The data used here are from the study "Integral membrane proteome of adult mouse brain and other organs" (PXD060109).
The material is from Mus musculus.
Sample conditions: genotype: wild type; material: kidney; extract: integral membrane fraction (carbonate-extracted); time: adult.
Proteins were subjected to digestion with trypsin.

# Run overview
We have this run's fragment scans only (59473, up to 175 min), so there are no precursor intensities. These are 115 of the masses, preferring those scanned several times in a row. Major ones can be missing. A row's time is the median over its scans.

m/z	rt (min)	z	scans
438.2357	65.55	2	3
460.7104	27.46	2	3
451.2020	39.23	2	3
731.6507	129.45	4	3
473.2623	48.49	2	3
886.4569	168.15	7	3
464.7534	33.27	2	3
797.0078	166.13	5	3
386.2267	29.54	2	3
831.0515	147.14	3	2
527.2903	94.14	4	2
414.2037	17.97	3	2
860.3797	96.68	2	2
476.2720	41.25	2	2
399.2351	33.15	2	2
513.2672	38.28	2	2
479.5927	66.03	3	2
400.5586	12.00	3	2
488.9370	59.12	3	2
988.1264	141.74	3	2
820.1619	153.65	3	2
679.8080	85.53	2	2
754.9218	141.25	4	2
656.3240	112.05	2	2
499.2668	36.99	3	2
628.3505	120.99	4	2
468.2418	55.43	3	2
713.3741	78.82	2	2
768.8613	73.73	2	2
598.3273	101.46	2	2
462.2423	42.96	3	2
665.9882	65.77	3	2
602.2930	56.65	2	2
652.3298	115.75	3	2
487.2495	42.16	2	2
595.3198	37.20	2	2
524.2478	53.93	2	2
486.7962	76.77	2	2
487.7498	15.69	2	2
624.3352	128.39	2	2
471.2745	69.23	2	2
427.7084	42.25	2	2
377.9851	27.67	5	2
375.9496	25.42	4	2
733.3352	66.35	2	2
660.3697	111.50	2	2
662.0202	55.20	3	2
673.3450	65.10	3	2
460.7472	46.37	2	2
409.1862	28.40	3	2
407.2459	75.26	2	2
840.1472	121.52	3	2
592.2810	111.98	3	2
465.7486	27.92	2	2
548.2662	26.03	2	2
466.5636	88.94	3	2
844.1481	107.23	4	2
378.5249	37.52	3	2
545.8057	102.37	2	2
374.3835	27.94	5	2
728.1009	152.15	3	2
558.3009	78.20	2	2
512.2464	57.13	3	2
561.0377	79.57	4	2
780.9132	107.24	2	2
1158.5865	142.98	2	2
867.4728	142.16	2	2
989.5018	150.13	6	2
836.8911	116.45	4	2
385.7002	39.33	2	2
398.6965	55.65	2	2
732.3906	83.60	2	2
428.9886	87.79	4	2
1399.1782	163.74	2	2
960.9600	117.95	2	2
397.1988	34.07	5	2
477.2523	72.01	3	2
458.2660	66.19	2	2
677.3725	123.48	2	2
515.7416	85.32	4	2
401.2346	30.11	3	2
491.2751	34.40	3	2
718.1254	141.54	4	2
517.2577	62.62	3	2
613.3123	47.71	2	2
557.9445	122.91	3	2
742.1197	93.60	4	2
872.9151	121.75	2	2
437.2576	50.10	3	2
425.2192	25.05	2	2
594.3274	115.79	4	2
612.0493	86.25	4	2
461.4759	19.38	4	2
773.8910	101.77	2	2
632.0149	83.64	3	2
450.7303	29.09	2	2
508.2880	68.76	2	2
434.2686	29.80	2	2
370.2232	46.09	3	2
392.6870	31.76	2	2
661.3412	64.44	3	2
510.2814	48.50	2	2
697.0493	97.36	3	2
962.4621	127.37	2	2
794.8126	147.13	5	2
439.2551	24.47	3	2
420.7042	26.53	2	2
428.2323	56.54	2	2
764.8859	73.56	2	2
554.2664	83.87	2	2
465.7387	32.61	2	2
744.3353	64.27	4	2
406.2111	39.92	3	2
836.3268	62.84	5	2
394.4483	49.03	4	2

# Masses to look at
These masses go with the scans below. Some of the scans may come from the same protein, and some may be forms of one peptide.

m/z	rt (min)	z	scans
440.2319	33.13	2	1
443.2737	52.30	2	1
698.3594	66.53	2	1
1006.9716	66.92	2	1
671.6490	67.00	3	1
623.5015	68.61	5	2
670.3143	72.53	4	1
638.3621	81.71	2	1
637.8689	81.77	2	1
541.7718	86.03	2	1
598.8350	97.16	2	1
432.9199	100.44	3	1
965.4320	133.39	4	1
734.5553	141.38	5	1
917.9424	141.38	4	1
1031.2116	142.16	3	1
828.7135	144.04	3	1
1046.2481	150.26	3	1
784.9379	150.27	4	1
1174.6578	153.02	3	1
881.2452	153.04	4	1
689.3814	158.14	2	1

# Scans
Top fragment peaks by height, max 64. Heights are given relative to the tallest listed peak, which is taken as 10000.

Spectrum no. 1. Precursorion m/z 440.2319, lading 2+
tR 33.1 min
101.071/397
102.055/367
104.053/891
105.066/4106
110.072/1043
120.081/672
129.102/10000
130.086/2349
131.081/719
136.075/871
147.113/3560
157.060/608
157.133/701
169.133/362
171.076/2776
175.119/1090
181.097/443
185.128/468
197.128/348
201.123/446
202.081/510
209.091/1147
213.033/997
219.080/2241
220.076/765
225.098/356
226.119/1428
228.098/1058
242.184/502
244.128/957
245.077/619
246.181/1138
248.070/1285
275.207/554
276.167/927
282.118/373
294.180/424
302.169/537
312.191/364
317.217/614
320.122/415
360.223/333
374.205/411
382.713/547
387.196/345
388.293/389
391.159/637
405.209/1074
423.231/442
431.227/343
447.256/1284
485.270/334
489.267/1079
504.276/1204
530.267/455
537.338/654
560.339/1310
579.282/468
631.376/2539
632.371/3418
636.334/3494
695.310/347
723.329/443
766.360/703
Likeliest peptide: DKFGDAVK
How sure: 99%
Other candidates: none
Identified fragments: F immonium at 120.08, y1-H2O at 129.10, y1-NH3 at 130.09, y1 at 147.11, b2-H2O at 226.12, b2 at 244.13, y2 at 246.18, y3 at 317.22, internal FGD at 320.12, y7-NH3^2 at 374.21, internal FGDA at 391.16, precursor-H2O^2 at 431.23, y5 at 489.27, y6 at 636.33

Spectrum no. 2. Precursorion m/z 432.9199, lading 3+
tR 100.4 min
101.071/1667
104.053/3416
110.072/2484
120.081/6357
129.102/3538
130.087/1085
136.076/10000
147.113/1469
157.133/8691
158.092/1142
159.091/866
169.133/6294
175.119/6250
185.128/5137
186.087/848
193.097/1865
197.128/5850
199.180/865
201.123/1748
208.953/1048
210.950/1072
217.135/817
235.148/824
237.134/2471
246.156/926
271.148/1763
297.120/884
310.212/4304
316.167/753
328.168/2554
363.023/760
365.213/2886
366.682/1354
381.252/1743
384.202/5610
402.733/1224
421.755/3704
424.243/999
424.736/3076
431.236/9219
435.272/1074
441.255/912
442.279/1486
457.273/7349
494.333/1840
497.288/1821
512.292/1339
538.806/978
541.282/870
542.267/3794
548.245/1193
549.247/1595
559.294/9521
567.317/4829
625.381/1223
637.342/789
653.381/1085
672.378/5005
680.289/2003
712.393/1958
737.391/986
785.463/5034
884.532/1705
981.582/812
Likeliest peptide: ALMPVLLQGQAR
How sure: 99%
Other candidates: none
Identified fragments: Q immonium at 101.07, M immonium at 104.05, a2 at 157.13, y1-NH3 at 158.09, y1 at 175.12, b2 at 185.13, y2 at 246.16, internal PVL at 310.21, b3 at 316.17, internal MPV at 328.17, y4 at 431.24, internal LMPV at 441.26, b5 at 512.29, y5-NH3 at 542.27, y5 at 559.29, b6 at 625.38, y6 at 672.38, y7 at 785.46, y8 at 884.53, y9 at 981.58

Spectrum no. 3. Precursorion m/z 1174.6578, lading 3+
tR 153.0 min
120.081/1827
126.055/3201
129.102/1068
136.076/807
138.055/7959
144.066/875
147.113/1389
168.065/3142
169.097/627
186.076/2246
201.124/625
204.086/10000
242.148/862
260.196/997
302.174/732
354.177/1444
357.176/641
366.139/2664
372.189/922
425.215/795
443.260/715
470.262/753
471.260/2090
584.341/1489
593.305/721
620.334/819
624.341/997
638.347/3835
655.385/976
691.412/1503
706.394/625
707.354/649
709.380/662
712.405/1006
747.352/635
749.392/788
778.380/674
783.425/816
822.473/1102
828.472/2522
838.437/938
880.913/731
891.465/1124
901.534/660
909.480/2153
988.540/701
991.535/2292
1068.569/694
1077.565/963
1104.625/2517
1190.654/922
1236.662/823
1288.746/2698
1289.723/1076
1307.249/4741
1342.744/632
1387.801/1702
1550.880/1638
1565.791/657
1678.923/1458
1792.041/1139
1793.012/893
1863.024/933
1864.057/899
Likeliest peptide: LSLGGGPGGAAAPALGALDLALQYVLALYHGQVFLK
How sure: 90%
Other candidates: none
Identified fragments: F immonium at 120.08, y1-H2O at 129.10, Y immonium at 136.08, y1 at 147.11, b2 at 201.12, internal ALG at 242.15, y2 at 260.20, internal PGGAA at 354.18, internal GALD at 357.18, internal PGGAAA at 425.22, y6 at 691.41, b10-H2O at 749.39, y7 at 828.47, b11 at 838.44, b12-H2O at 891.47, b12 at 909.48, b13-H2O at 988.54, y8 at 991.54, b14 at 1077.57, y9 at 1104.63, b15 at 1190.65, y11 at 1288.75, y24^2 at 1307.25, y25^2 at 1342.74, y12 at 1387.80, y13 at 1550.88, y14 at 1678.92, y15 at 1792.04, y16 at 1863.02

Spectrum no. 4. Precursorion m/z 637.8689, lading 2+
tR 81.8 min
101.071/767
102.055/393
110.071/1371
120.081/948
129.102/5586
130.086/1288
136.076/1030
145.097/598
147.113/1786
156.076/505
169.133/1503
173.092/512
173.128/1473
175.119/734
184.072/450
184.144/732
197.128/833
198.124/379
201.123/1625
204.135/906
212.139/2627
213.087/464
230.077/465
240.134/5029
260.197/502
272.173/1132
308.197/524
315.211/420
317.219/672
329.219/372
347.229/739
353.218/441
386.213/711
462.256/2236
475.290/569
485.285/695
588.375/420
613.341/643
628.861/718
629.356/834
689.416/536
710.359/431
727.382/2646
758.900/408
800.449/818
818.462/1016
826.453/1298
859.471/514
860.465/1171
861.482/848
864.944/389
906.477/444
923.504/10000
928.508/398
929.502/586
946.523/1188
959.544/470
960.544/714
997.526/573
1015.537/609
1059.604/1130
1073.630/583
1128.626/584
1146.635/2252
Likeliest peptide: KSLQETIQSLK
How sure: 99%
Other candidates: none
Identified fragments: Q immonium at 101.07, E immonium at 102.06, y1-H2O at 129.10, y1-NH3 at 130.09, y1 at 147.11, b2-H2O at 198.12, y2 at 260.20, b3 at 329.22, y3 at 347.23, y4 at 475.29, y5 at 588.38, precursor-H2O^2 at 628.86, precursor-NH3^2 at 629.36, y6 at 689.42, b7 at 800.45, y7 at 818.46, b8 at 928.51, y8-NH3 at 929.50, y8 at 946.52, b9-H2O at 997.53, b9 at 1015.54, y9 at 1059.60, b10 at 1128.63, y10 at 1146.64

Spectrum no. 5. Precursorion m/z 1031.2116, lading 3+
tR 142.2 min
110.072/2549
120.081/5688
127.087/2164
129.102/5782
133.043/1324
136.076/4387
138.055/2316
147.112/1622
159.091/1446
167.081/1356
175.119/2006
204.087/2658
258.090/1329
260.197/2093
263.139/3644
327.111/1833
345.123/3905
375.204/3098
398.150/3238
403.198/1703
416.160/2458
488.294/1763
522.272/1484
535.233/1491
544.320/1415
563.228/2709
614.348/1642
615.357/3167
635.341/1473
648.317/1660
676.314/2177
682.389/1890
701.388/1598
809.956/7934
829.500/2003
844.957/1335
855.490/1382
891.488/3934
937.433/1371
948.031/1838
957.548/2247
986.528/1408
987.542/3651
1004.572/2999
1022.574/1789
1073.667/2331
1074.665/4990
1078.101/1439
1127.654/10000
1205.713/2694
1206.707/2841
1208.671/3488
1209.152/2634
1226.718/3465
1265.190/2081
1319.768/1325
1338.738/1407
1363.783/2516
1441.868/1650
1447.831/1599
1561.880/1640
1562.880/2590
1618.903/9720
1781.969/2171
Likeliest peptide: C[+57.0215]PSAFLFNFLLYPSAHVGLQTLAGQALR
How sure: 99%
Other candidates: none
Identified fragments: H immonium at 110.07, F immonium at 120.08, a1 at 133.04, Y immonium at 136.08, y1 at 175.12, b2 at 258.09, b3-H2O at 327.11, b3 at 345.12, internal LFN at 375.20, b4-H2O at 398.15, internal PSAF at 403.20, b4 at 416.16, internal FLFN at 522.27, a5 at 535.23, y5 at 544.32, b5 at 563.23, y6 at 615.36, a6 at 648.32, b6 at 676.31, y13^2 at 682.39, y16^2 at 809.96, y17^2 at 891.49, b8 at 937.43, y18^2 at 948.03, y9 at 957.55, y19^2 at 1004.57, y20^2 at 1078.10, y11 at 1127.65, y22^2 at 1208.67, y12 at 1226.72, y24^2 at 1338.74, y13 at 1363.78, y16 at 1618.90, y17 at 1781.97

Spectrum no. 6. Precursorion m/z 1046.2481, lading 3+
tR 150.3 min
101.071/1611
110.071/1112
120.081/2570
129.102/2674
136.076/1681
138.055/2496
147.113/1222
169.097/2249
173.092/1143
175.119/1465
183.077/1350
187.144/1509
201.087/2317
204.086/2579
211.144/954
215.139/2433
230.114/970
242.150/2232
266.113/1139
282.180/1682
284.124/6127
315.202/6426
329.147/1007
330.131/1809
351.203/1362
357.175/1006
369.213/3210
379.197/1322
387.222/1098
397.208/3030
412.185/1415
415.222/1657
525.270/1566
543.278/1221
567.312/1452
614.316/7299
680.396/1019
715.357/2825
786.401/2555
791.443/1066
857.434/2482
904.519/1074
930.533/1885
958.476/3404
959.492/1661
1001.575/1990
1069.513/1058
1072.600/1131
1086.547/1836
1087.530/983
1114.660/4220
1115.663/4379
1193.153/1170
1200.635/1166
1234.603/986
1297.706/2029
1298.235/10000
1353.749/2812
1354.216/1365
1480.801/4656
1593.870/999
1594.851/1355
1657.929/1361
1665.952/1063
Likeliest peptide: EATLQPLLQDILHALPALIQTAATPSDPAK
How sure: 90%
Other candidates: none
Identified fragments: Q immonium at 101.07, H immonium at 110.07, y1-H2O at 129.10, y1 at 147.11, internal PA at 169.10, a2 at 173.09, b2-H2O at 183.08, internal TL-CO at 187.14, b2 at 201.09, internal PL at 211.14, internal TL at 215.14, internal QT at 230.11, internal LQ at 242.15, internal ALP at 282.18, b3-H2O at 284.12, y3 at 315.20, internal LQD at 357.18, a4 at 387.22, b4-H2O at 397.21, b4 at 415.22, b5-H2O at 525.27, b5 at 543.28, internal PLLQD at 567.31, y6 at 614.32, internal PLLQDI at 680.40, y7 at 715.36, y8 at 786.40, y9 at 857.43, b17-NH3^2 at 904.52, y10 at 958.48, y11-NH3 at 1069.51, y11 at 1086.55, y25^2 at 1297.71, y15 at 1480.80, y16 at 1593.87

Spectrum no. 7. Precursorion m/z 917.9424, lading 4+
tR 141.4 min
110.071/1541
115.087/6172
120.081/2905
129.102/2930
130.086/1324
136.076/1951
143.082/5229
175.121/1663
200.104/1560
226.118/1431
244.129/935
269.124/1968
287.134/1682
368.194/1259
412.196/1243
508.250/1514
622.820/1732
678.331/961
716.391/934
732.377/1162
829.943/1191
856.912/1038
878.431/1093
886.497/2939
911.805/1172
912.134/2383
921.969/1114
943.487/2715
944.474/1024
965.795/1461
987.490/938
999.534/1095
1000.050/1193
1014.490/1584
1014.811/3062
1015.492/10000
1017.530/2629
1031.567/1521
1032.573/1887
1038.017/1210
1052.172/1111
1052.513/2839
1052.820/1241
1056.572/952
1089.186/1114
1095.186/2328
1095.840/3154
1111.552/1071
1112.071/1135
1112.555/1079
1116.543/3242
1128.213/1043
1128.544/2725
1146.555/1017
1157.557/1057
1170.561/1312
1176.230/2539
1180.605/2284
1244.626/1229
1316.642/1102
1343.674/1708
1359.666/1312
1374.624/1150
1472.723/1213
Likeliest peptide: AAGSVELFFDHC[+57.0215]LFTMLQELDKTPGESLHGYR
How sure: 99%
Other candidates: none
Identified fragments: H immonium at 110.07, a2 at 115.09, F immonium at 120.08, Y immonium at 136.08, b2 at 143.08, y1 at 175.12, b3 at 200.10, internal DK at 244.13, b4-H2O at 269.12, b4 at 287.13, b5-H2O at 368.19, y9^2 at 508.25, y11^2 at 622.82, y6 at 732.38, y15-NH3^2 at 856.91, y16^2 at 921.97, y17^2 at 987.49, y25^3 at 1014.49, y9 at 1015.49, y18^2 at 1038.02, y26^3 at 1052.17, y26^3+i at 1052.51, y27^3 at 1095.19, y19^2 at 1111.55, y10 at 1116.54, y28^3 at 1128.21, y28^3+i at 1128.54, b20-H2O^2 at 1146.56, y30^3 at 1176.23, y11 at 1244.63, y22^2 at 1316.64, y12 at 1359.67

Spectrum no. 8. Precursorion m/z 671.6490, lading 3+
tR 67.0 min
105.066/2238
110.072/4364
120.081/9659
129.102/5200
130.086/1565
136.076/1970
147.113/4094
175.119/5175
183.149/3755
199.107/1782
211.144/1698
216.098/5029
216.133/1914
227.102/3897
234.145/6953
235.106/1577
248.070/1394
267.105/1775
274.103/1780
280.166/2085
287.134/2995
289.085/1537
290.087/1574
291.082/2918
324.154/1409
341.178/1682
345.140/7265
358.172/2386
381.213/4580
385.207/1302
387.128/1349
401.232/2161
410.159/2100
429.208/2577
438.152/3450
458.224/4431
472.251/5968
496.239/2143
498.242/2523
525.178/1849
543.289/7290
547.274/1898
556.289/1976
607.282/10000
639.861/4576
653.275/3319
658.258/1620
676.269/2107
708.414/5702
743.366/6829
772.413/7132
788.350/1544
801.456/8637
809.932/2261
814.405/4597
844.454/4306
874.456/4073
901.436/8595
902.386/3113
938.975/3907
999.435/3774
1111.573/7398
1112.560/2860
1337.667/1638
Likeliest peptide: SQAAASC[+57.0215]PEPLSAAEAPAER
How sure: 99%
Other candidates: none
Identified fragments: y1 at 175.12, b2 at 216.10, b3 at 287.13, internal PEP at 324.15, b4 at 358.17, b5 at 429.21, y4 at 472.25, y5 at 543.29, y11^2 at 556.29, b7-H2O at 658.26, b7 at 676.27, y7 at 743.37, y8 at 814.41, y9 at 901.44, y11 at 1111.57, y13 at 1337.67

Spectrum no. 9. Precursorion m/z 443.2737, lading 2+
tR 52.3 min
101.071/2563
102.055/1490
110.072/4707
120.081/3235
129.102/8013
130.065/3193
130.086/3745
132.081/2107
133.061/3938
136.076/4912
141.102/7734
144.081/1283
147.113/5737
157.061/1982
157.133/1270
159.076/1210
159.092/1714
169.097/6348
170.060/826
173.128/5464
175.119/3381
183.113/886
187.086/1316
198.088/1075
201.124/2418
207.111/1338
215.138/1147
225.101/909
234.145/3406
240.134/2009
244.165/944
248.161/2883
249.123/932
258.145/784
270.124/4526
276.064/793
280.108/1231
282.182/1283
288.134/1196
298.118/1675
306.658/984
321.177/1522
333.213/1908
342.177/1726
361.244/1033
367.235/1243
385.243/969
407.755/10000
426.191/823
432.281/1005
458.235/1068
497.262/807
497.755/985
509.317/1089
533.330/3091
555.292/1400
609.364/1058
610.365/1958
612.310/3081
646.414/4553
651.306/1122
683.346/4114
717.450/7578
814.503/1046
Likeliest peptide: APALTVVSK
How sure: 99%
Other candidates: none
Identified fragments: y1-H2O at 129.10, y1-NH3 at 130.09, a2 at 141.10, y1 at 147.11, b2 at 169.10, y2 at 234.15, b3 at 240.13, internal PAL at 282.18, y3 at 333.21, internal ALTV at 385.24, y8^2 at 407.76, y4 at 432.28, y5 at 533.33, y6 at 646.41, y7 at 717.45, y8 at 814.50

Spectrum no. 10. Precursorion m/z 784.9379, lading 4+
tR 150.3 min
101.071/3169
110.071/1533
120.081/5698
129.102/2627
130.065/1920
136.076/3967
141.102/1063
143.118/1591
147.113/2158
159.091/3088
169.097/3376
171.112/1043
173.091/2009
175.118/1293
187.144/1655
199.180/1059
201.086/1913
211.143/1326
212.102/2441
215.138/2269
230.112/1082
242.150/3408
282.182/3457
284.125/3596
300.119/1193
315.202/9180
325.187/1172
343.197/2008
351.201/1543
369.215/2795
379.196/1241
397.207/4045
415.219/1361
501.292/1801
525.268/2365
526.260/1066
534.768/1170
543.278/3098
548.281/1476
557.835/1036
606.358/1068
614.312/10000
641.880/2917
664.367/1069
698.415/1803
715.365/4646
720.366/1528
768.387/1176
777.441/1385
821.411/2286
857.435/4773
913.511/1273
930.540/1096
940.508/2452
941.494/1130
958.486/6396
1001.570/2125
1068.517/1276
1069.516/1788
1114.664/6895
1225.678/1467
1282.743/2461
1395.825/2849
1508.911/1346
Same neutral mass as scan 6, in a different charge state and at about the same time. Shared peaks include scan 6's b4, b5, y1, y3, y6, y7, y9 and y10.
Likeliest peptide: EATLQPLLQDILHALPALIQTAATPSDPAK
How sure: 90%
Other candidates: none
Identified fragments: Q immonium at 101.07, H immonium at 110.07, y1-H2O at 129.10, internal PA-CO at 141.10, y1 at 147.11, internal PA at 169.10, a2 at 173.09, internal TL-CO at 187.14, b2 at 201.09, internal PL at 211.14, internal QT-H2O at 212.10, internal TL at 215.14, internal QT at 230.11, internal LQ at 242.15, internal ALP at 282.18, b3-H2O at 284.13, internal PSD at 300.12, y3 at 315.20, internal TLQ-H2O at 325.19, internal TLQ at 343.20, b4-H2O at 397.21, b4 at 415.22, b5-H2O at 525.27, y11-H2O^2 at 534.77, b5 at 543.28, y6 at 614.31, y7 at 715.37, y8-H2O at 768.39, y9 at 857.44, y10 at 958.49, y11-H2O at 1068.52, y11-NH3 at 1069.52

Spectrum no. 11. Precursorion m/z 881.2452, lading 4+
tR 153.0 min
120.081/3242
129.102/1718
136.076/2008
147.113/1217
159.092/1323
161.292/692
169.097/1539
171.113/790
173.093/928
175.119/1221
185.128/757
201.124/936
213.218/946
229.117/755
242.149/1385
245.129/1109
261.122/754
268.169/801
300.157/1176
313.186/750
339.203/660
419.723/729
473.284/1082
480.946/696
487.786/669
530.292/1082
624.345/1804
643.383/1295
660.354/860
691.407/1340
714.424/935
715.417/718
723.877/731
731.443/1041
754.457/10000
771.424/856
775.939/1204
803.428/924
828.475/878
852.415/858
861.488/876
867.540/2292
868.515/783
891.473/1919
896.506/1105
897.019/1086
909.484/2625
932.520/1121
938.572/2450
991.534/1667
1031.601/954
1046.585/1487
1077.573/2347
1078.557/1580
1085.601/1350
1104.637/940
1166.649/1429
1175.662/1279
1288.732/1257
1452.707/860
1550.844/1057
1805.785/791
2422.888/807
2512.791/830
Same neutral mass as scan 3, at another charge and at about the same time. Shared peaks include that scan's b12, b14, y1, y6, y7, y8, y9 and y11.
Likeliest peptide: LSLGGGPGGAAAPALGALDLALQYVLALYHGQVFLK
How sure: 90%
Other candidates: none
Identified fragments: F immonium at 120.08, y1-H2O at 129.10, Y immonium at 136.08, y1 at 147.11, b2 at 201.12, internal ALG at 242.15, internal ALD at 300.16, internal ALQ at 313.19, internal PALG at 339.20, y6 at 691.41, y13^2 at 775.94, y7 at 828.48, b12-H2O at 891.47, y15^2 at 896.51, b12 at 909.48, y8 at 991.53, b14 at 1077.57, y9 at 1104.64, y21^2 at 1166.65, y10 at 1175.66, y11 at 1288.73, y13 at 1550.84

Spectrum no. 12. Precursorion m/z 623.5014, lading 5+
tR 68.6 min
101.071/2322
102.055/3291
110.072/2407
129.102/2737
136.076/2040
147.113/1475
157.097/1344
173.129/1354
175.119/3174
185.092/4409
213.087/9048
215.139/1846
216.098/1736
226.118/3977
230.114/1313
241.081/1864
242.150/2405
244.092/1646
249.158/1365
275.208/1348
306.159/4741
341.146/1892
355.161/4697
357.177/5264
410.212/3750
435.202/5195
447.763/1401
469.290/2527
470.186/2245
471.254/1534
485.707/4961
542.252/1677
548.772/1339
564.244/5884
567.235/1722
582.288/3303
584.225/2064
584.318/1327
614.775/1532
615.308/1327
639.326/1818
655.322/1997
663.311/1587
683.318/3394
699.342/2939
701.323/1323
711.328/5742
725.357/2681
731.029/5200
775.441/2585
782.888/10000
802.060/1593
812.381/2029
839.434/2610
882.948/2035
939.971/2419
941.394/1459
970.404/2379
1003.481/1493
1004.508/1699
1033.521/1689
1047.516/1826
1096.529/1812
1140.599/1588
Likeliest peptide: IQDPQEPDPSQNSITGEHSQLLDDGHKK
How sure: 99%
Other candidates: none
Identified fragments: Q immonium at 101.07, E immonium at 102.06, H immonium at 110.07, y1-H2O at 129.10, y1 at 147.11, b2 at 242.15, y2 at 275.21, internal QDP at 341.15, internal PQE at 355.16, b3 at 357.18, y4 at 469.29, internal DPQE at 470.19, b5 at 582.29, y5 at 584.32, y6 at 699.34, b6 at 711.33, y20^3 at 731.03, y14^2 at 782.89, y15^2 at 839.43, y16^2 at 882.95, y17^2 at 939.97, y19^2 at 1047.52, y10 at 1140.60

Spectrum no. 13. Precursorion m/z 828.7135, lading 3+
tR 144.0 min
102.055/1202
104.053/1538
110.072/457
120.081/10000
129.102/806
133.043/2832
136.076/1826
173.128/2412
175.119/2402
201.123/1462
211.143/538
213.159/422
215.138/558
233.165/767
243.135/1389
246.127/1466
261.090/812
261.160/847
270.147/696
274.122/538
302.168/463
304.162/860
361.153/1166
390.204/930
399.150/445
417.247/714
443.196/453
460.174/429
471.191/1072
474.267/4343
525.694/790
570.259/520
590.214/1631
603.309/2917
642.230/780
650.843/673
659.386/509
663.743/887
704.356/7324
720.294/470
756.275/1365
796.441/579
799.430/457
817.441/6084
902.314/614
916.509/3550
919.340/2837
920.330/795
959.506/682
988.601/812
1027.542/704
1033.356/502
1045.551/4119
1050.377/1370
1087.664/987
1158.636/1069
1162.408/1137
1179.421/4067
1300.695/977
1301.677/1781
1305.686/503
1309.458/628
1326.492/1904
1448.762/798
Likeliest peptide: NPEGDENYMEFLEVLTEGLER
How sure: 98%
Other candidates: none
Identified fragments: E immonium at 102.06, M immonium at 104.05, F immonium at 120.08, Y immonium at 136.08, y1 at 175.12, internal VL at 213.16, internal LT at 215.14, internal FL-CO at 233.17, internal LE at 243.14, internal ME at 261.09, internal FL at 261.16, y2 at 304.16, internal EFL at 390.20, internal PEGD at 399.15, y3 at 417.25, y4 at 474.27, y5 at 603.31, b6 at 642.23, y6 at 704.36, b7 at 756.28, y7-H2O at 799.43, y7 at 817.44, b8-NH3 at 902.31, y8 at 916.51, b8 at 919.34, y9-H2O at 1027.54, b9-NH3 at 1033.36, y9 at 1045.55, b9 at 1050.38, y10 at 1158.64, b10-NH3 at 1162.41, b10 at 1179.42, b11-NH3 at 1309.46, b11 at 1326.49

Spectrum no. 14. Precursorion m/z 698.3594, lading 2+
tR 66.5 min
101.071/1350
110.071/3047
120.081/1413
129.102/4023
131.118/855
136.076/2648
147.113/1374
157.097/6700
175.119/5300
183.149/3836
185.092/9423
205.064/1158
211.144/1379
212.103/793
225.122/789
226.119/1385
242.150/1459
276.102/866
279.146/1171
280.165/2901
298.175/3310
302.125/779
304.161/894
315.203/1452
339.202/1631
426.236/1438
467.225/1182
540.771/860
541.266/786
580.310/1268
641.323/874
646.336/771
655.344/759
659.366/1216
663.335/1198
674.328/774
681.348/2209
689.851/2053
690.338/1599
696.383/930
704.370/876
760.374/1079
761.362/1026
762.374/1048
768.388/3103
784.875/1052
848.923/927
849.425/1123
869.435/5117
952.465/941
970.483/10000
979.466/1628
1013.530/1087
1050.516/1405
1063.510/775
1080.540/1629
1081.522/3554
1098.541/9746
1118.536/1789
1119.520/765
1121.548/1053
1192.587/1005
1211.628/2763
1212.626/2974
Likeliest peptide: SPIQTTSTLYER
How sure: 99%
Other candidates: none
Identified fragments: Q immonium at 101.07, Y immonium at 136.08, a2 at 157.10, y1 at 175.12, internal PI-CO at 183.15, b2 at 185.09, internal PI at 211.14, internal IQ at 242.15, b3-H2O at 280.17, b3 at 298.18, y2 at 304.16, internal PIQ at 339.20, b4 at 426.24, y3 at 467.23, y9-H2O^2 at 540.77, y9-NH3^2 at 541.27, y4 at 580.31, precursor-NH3^2 at 689.85, y6 at 768.39, y7 at 869.44, y8-H2O at 952.47, y8 at 970.48, y9-H2O at 1080.54, y9-NH3 at 1081.52, y9 at 1098.54, y10 at 1211.63, y10+i at 1212.63

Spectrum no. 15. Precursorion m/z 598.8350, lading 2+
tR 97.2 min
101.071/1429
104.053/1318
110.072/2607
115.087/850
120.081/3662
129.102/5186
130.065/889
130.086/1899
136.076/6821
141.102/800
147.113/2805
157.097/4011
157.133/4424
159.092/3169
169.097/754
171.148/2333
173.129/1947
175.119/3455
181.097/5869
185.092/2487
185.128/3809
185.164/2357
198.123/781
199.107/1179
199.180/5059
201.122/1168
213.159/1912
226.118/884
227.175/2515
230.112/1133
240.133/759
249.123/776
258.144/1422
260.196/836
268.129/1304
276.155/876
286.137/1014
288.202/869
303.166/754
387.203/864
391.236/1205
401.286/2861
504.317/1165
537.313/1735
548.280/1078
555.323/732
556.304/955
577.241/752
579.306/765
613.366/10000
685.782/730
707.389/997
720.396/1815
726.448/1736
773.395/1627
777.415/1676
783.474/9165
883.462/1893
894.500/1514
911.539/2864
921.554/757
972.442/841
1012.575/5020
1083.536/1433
Likeliest peptide: SPTQGLPDLLR
How sure: 99%
Other candidates: none
Identified fragments: Q immonium at 101.07, a2 at 157.10, y1 at 175.12, b2 at 185.09, a3 at 258.14, b3-H2O at 268.13, b3 at 286.14, y2 at 288.20, y3 at 401.29, y10^2 at 555.32, y5 at 613.37, y6 at 726.45, y7 at 783.47, y8-NH3 at 894.50, y8 at 911.54, y9 at 1012.58
Further peaks fit a co-eluting peptide: LAEYTDLMLK (2+), giving y1 at 147.11, b2 at 185.13, y2 at 260.20, y3 at 391.24, y4 at 504.32, y6 at 720.40, y7 at 883.46, y9 at 1083.54

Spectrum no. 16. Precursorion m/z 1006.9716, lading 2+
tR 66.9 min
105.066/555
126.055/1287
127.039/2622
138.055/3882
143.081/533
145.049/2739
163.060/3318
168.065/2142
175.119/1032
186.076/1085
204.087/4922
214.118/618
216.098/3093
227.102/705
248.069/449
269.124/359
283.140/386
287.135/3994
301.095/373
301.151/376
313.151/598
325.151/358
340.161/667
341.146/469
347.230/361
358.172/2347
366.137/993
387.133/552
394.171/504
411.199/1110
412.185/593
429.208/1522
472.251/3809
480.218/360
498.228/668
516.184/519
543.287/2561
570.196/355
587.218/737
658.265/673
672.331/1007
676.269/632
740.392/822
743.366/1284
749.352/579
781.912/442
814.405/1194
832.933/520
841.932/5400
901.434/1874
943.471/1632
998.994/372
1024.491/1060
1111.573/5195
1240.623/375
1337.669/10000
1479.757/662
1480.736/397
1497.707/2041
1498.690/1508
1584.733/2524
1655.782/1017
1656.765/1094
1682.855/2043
Same neutral mass as scan 8, in a different charge state and at about the same time. Recurring here: scan 8's y1, y4, y5, y7, y8, y9, y11 and y13.
Likeliest peptide: SQAAASC[+57.0215]PEPLSAAEAPAER
How sure: 99%
Other candidates: none
Identified fragments: internal AA at 143.08, y1 at 175.12, internal AAA at 214.12, b2 at 216.10, internal PE at 227.10, internal SC[+57.0215] at 248.07, b3-H2O at 269.12, b3 at 287.14, internal AAAS at 301.15, b4-H2O at 340.16, b4-NH3 at 341.15, b4 at 358.17, internal C[+57.0215]PE at 387.13, b5-H2O at 411.20, b5-NH3 at 412.19, b5 at 429.21, y4 at 472.25, b6-H2O at 498.23, y5 at 543.29, b7-H2O at 658.27, y6 at 672.33, b7 at 676.27, y7 at 743.37, y14^2 at 749.35, y8 at 814.41, y9 at 901.43, y11 at 1111.57, y12 at 1240.62, y13 at 1337.67, y14 at 1497.71, y15 at 1584.73, y16 at 1655.78

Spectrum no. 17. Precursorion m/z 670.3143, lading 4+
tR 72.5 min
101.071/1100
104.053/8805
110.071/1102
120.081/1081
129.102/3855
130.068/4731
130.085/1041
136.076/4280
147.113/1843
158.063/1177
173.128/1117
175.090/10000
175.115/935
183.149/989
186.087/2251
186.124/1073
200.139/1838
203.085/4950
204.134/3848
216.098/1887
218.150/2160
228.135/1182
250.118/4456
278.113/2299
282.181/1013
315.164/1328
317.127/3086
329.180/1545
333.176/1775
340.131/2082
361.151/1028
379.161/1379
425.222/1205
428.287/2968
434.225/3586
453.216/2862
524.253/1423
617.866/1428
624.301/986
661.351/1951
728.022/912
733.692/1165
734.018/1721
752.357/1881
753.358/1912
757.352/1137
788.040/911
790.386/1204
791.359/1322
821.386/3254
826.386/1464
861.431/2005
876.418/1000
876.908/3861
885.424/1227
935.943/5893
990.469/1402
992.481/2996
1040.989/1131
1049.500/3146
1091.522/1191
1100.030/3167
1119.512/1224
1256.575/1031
Likeliest peptide: MANYTNLTQGAKEHEEAENITEGK
How sure: 99%
Other candidates: none
Identified fragments: Q immonium at 101.07, M immonium at 104.05, H immonium at 110.07, y1-H2O at 129.10, y1-NH3 at 130.09, Y immonium at 136.08, y1 at 147.11, a2 at 175.09, internal AN at 186.09, y2-H2O at 186.12, internal AK at 200.14, b2 at 203.09, y2 at 204.13, internal TN at 216.10, internal NL at 228.14, internal NY-CO at 250.12, internal NY at 278.11, y3-H2O at 315.16, b3 at 317.13, internal TNL at 329.18, y3 at 333.18, internal NYT-H2O at 361.15, internal NYT at 379.16, y4 at 434.23, y17^3 at 624.30, y6 at 661.35, y20^3 at 733.69, y13^2 at 757.35, y21^3 at 788.04, y7 at 790.39, y15^2 at 821.39, y8 at 861.43, y16-H2O^2 at 876.42, y16-NH3^2 at 876.91, y16^2 at 885.42, y17^2 at 935.94, y9 at 990.47, y18^2 at 992.48, y19-NH3^2 at 1040.99, y19^2 at 1049.50, y20-NH3^2 at 1091.52, y20^2 at 1100.03, y10 at 1119.51, y11 at 1256.58

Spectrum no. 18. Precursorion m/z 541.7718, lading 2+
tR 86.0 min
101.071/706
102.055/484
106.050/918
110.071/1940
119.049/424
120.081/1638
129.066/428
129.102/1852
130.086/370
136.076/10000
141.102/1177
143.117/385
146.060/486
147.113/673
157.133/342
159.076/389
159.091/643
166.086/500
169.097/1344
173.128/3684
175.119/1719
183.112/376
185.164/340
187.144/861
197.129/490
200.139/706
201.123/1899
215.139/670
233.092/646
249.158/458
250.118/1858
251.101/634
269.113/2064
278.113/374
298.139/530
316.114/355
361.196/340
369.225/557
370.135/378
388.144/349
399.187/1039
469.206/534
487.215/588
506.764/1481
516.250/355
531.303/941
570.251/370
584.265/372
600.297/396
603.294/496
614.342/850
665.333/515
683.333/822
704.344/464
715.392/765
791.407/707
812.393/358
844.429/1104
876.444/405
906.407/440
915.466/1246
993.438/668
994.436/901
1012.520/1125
Likeliest peptide: GGGSEVITIYS
How sure: 99%
Other candidates: none
Identified fragments: E immonium at 102.06, y1 at 106.05, Y immonium at 136.08, y2-H2O at 251.10, y2 at 269.11, b5-H2O at 370.14, b5 at 388.14, b6-H2O at 469.21, b6 at 487.22, b7 at 600.30, b8-H2O at 683.33

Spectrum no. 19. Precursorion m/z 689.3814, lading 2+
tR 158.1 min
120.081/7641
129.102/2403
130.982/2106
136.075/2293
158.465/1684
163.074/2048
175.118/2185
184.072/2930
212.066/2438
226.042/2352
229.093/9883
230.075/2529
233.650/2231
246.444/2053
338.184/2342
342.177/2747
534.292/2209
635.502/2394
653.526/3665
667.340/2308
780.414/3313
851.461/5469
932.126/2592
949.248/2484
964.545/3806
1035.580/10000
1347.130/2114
Likeliest peptide: unknown

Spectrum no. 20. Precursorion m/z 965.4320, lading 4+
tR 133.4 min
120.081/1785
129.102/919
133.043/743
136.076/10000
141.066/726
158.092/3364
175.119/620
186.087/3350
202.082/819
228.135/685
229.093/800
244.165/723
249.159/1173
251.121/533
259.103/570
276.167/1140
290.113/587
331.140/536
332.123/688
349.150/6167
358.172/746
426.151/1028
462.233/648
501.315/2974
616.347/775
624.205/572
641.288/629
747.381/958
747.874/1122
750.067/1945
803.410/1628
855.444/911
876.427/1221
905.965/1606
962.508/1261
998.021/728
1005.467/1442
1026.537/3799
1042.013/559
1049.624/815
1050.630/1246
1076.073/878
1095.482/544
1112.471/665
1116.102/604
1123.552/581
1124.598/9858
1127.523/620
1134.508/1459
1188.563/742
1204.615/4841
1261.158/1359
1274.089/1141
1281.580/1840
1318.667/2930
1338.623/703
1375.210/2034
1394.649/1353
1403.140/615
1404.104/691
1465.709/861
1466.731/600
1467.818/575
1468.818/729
Likeliest peptide: NAYLNNSNYEEGDEYFDKNLALFEEEMDTRPK
How sure: 99%
Other candidates: none
Identified fragments: F immonium at 120.08, y1-H2O at 129.10, Y immonium at 136.08, a2 at 158.09, b2 at 186.09, internal NS at 202.08, internal LN at 228.14, internal NN at 229.09, y2 at 244.17, b3-H2O at 331.14, b3-NH3 at 332.12, b3 at 349.15, internal DKN at 358.17, b4 at 462.23, y4 at 501.32, y5 at 616.35, y10^2 at 641.29, y6 at 747.38, y7 at 876.43, y8 at 1005.47, y17^2 at 1042.01, y18^2 at 1123.55, y9 at 1134.51, y21^2 at 1274.09, y10 at 1281.58, y22^2 at 1338.62, y11 at 1394.65, y23^2 at 1403.14, y12 at 1465.71

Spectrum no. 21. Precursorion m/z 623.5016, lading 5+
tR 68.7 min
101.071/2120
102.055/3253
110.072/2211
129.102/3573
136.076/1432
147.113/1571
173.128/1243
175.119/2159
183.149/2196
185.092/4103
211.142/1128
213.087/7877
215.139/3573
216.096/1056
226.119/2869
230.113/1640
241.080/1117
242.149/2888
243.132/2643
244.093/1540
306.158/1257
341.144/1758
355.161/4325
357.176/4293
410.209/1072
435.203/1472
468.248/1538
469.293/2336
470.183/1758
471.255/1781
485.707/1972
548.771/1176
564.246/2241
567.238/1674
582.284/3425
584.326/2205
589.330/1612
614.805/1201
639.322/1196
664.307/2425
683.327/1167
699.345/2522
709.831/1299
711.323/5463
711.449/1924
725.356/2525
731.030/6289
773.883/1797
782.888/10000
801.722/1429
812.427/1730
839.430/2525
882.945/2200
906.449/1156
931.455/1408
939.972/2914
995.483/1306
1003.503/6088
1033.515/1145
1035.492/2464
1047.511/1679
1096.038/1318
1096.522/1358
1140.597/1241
Same precursor as scan 12 and at about the same time. Shared peaks include scan 12's y6, y10, y14^2, y15^2, y16^2, y17^2, y19^2 and y20^3.
Likeliest peptide: IQDPQEPDPSQNSITGEHSQLLDDGHKK
How sure: 99%
Other candidates: none
Identified fragments: Q immonium at 101.07, E immonium at 102.06, H immonium at 110.07, y1-H2O at 129.10, y1 at 147.11, internal PS at 185.09, internal DP at 213.09, internal IT at 215.14, internal SQ at 216.10, internal PQ at 226.12, b2 at 242.15, internal QD at 244.09, internal QDP at 341.14, internal PQE at 355.16, b3 at 357.18, y4 at 469.29, internal PQEPD at 567.24, b5 at 582.28, y6 at 699.35, b6 at 711.32, y20^3 at 731.03, y14-H2O^2 at 773.88, y14^2 at 782.89, y22^3 at 801.72, y7 at 812.43, y15^2 at 839.43, y16^2 at 882.95, y17-NH3^2 at 931.46, y17^2 at 939.97, y18-NH3^2 at 995.48, y19^2 at 1047.51, y20^2 at 1096.04, y10 at 1140.60

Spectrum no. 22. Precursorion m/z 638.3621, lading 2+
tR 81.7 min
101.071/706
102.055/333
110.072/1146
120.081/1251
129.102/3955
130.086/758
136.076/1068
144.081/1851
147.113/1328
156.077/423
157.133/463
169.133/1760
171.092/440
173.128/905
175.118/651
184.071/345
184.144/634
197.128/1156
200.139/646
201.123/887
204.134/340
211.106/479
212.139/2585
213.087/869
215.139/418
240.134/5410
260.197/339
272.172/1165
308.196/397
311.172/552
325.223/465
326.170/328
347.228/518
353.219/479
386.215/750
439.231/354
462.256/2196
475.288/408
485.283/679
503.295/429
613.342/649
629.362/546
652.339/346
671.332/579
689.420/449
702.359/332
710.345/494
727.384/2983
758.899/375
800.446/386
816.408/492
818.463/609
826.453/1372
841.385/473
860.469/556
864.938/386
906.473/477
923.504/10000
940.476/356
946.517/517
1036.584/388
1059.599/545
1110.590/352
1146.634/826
Likeliest peptide: KSLQETIQSLK selected as M+1
How sure: 40%
Other candidates: something else (prob. 60%)
Identified fragments: Q immonium at 101.07, E immonium at 102.06, y1-H2O at 129.10, y1-NH3 at 130.09, y1 at 147.11, y2 at 260.20, y3 at 347.23, y4 at 475.29, precursor-NH3^2 at 629.36, y6 at 689.42, b7 at 800.45, y7 at 818.46, y8 at 946.52, y9 at 1059.60, y10 at 1146.63

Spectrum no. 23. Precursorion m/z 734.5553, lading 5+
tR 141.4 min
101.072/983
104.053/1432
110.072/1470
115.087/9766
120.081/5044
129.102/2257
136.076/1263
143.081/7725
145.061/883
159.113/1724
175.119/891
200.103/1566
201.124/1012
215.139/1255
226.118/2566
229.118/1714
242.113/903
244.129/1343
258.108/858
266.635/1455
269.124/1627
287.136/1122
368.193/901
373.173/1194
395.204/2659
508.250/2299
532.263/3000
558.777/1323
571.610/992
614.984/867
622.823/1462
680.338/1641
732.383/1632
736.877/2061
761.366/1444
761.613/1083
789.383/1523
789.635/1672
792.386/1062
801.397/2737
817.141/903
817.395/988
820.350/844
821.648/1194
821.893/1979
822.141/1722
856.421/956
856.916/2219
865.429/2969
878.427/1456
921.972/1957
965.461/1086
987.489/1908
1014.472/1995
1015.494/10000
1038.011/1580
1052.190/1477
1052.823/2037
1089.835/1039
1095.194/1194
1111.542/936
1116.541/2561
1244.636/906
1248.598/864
Same neutral mass as scan 7, in a different charge state and at about the same time. The peaks in common include that scan's y11, y11^2, y16^2, y17^2, y18^2, y19^2, y25^3 and y27^3.
Likeliest peptide: AAGSVELFFDHC[+57.0215]LFTMLQELDKTPGESLHGYR
How sure: 99%
Other candidates: none
Identified fragments: Q immonium at 101.07, M immonium at 104.05, H immonium at 110.07, a2 at 115.09, F immonium at 120.08, Y immonium at 136.08, b2 at 143.08, internal GS at 145.06, y1 at 175.12, b3 at 200.10, internal SL at 201.12, internal VE at 229.12, internal DK at 244.13, internal QE at 258.11, y4^2 at 266.64, b4-H2O at 269.12, b4 at 287.14, b5-H2O at 368.19, internal GSVE at 373.17, y3 at 395.20, y9^2 at 508.25, y4 at 532.26, y10^2 at 558.78, y16^3 at 614.98, y11^2 at 622.82, y12^2 at 680.34, y6 at 732.38, y13^2 at 736.88, y14-H2O^2 at 792.39, y14^2 at 801.40, y15-H2O^2 at 856.42, y15-NH3^2 at 856.92, y15^2 at 865.43, y16^2 at 921.97, y24^3 at 965.46, y17^2 at 987.49, y25^3 at 1014.47, y9 at 1015.49, y18^2 at 1038.01, y27^3 at 1095.19, y19^2 at 1111.54, y10 at 1116.54, y11 at 1244.64

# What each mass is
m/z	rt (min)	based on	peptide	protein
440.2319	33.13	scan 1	DKFGDAVK	Slc12a6
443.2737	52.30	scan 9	APALTVVSK	Myo19
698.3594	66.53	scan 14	SPIQTTSTLYER	Tmem214
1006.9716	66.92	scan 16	SQAAASC[+57.0215]PEPLSAAEAPAER	Tmem229a
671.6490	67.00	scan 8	SQAAASC[+57.0215]PEPLSAAEAPAER	Tmem229a
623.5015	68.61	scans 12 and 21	IQDPQEPDPSQNSITGEHSQLLDDGHKK	a variant or close relative of Slc12a6
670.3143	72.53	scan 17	MANYTNLTQGAKEHEEAENITEGK	Slc12a6
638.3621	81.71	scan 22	KSLQETIQSLK selected as M+1 (only a guess)	Tmem214, if the peptide is right
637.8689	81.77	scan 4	KSLQETIQSLK	Tmem214
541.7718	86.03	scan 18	GGGSEVITIYS	Slc12a6
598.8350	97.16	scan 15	SPTQGLPDLLR	Tmem229a
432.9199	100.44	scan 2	ALMPVLLQGQAR	Abhd16a
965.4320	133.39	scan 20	NAYLNNSNYEEGDEYFDKNLALFEEEMDTRPK	Slc12a6
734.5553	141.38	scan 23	AAGSVELFFDHC[+57.0215]LFTMLQELDKTPGESLHGYR	Tmem214
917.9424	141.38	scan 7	AAGSVELFFDHC[+57.0215]LFTMLQELDKTPGESLHGYR	Tmem214
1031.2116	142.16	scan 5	C[+57.0215]PSAFLFNFLLYPSAHVGLQTLAGQALR	Tmem229a
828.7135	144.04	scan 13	NPEGDENYMEFLEVLTEGLER	Slc12a6
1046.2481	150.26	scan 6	EATLQPLLQDILHALPALIQTAATPSDPAK	Myo19
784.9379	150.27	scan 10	EATLQPLLQDILHALPALIQTAATPSDPAK	Myo19
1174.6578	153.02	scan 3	LSLGGGPGGAAAPALGALDLALQYVLALYHGQVFLK	Tmem229a
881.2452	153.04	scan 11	LSLGGGPGGAAAPALGALDLALQYVLALYHGQVFLK	Tmem229a
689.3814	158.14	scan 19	no label	-

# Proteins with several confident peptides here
- Scans 1, 12, 13, 17, 18, 20 and 21: 6 peptides of Solute carrier family 12 member 6 (Slc12a6, Q924N4) or of its close relatives.
- Scans 3, 5, 8, 11, 15 and 16: 4 peptides of Transmembrane protein 229A (Tmem229a, B9EJI9). These scans cover residues 29-48, 114-177 and 224-234 of its 371 residues.
- Scans 4, 7, 14 and 23: 3 peptides of Transmembrane protein 214 (Tmem214, Q8BM55). These scans cover residues 51-62, 189-220 and 434-444 of its 687 residues. Scan 22 may belong here too.
- Scans 6, 9 and 10: 2 peptides of Unconventional myosin-XIX (Myo19, Q5SV80). These scans cover residues 589-597 and 701-730 of its 963 residues.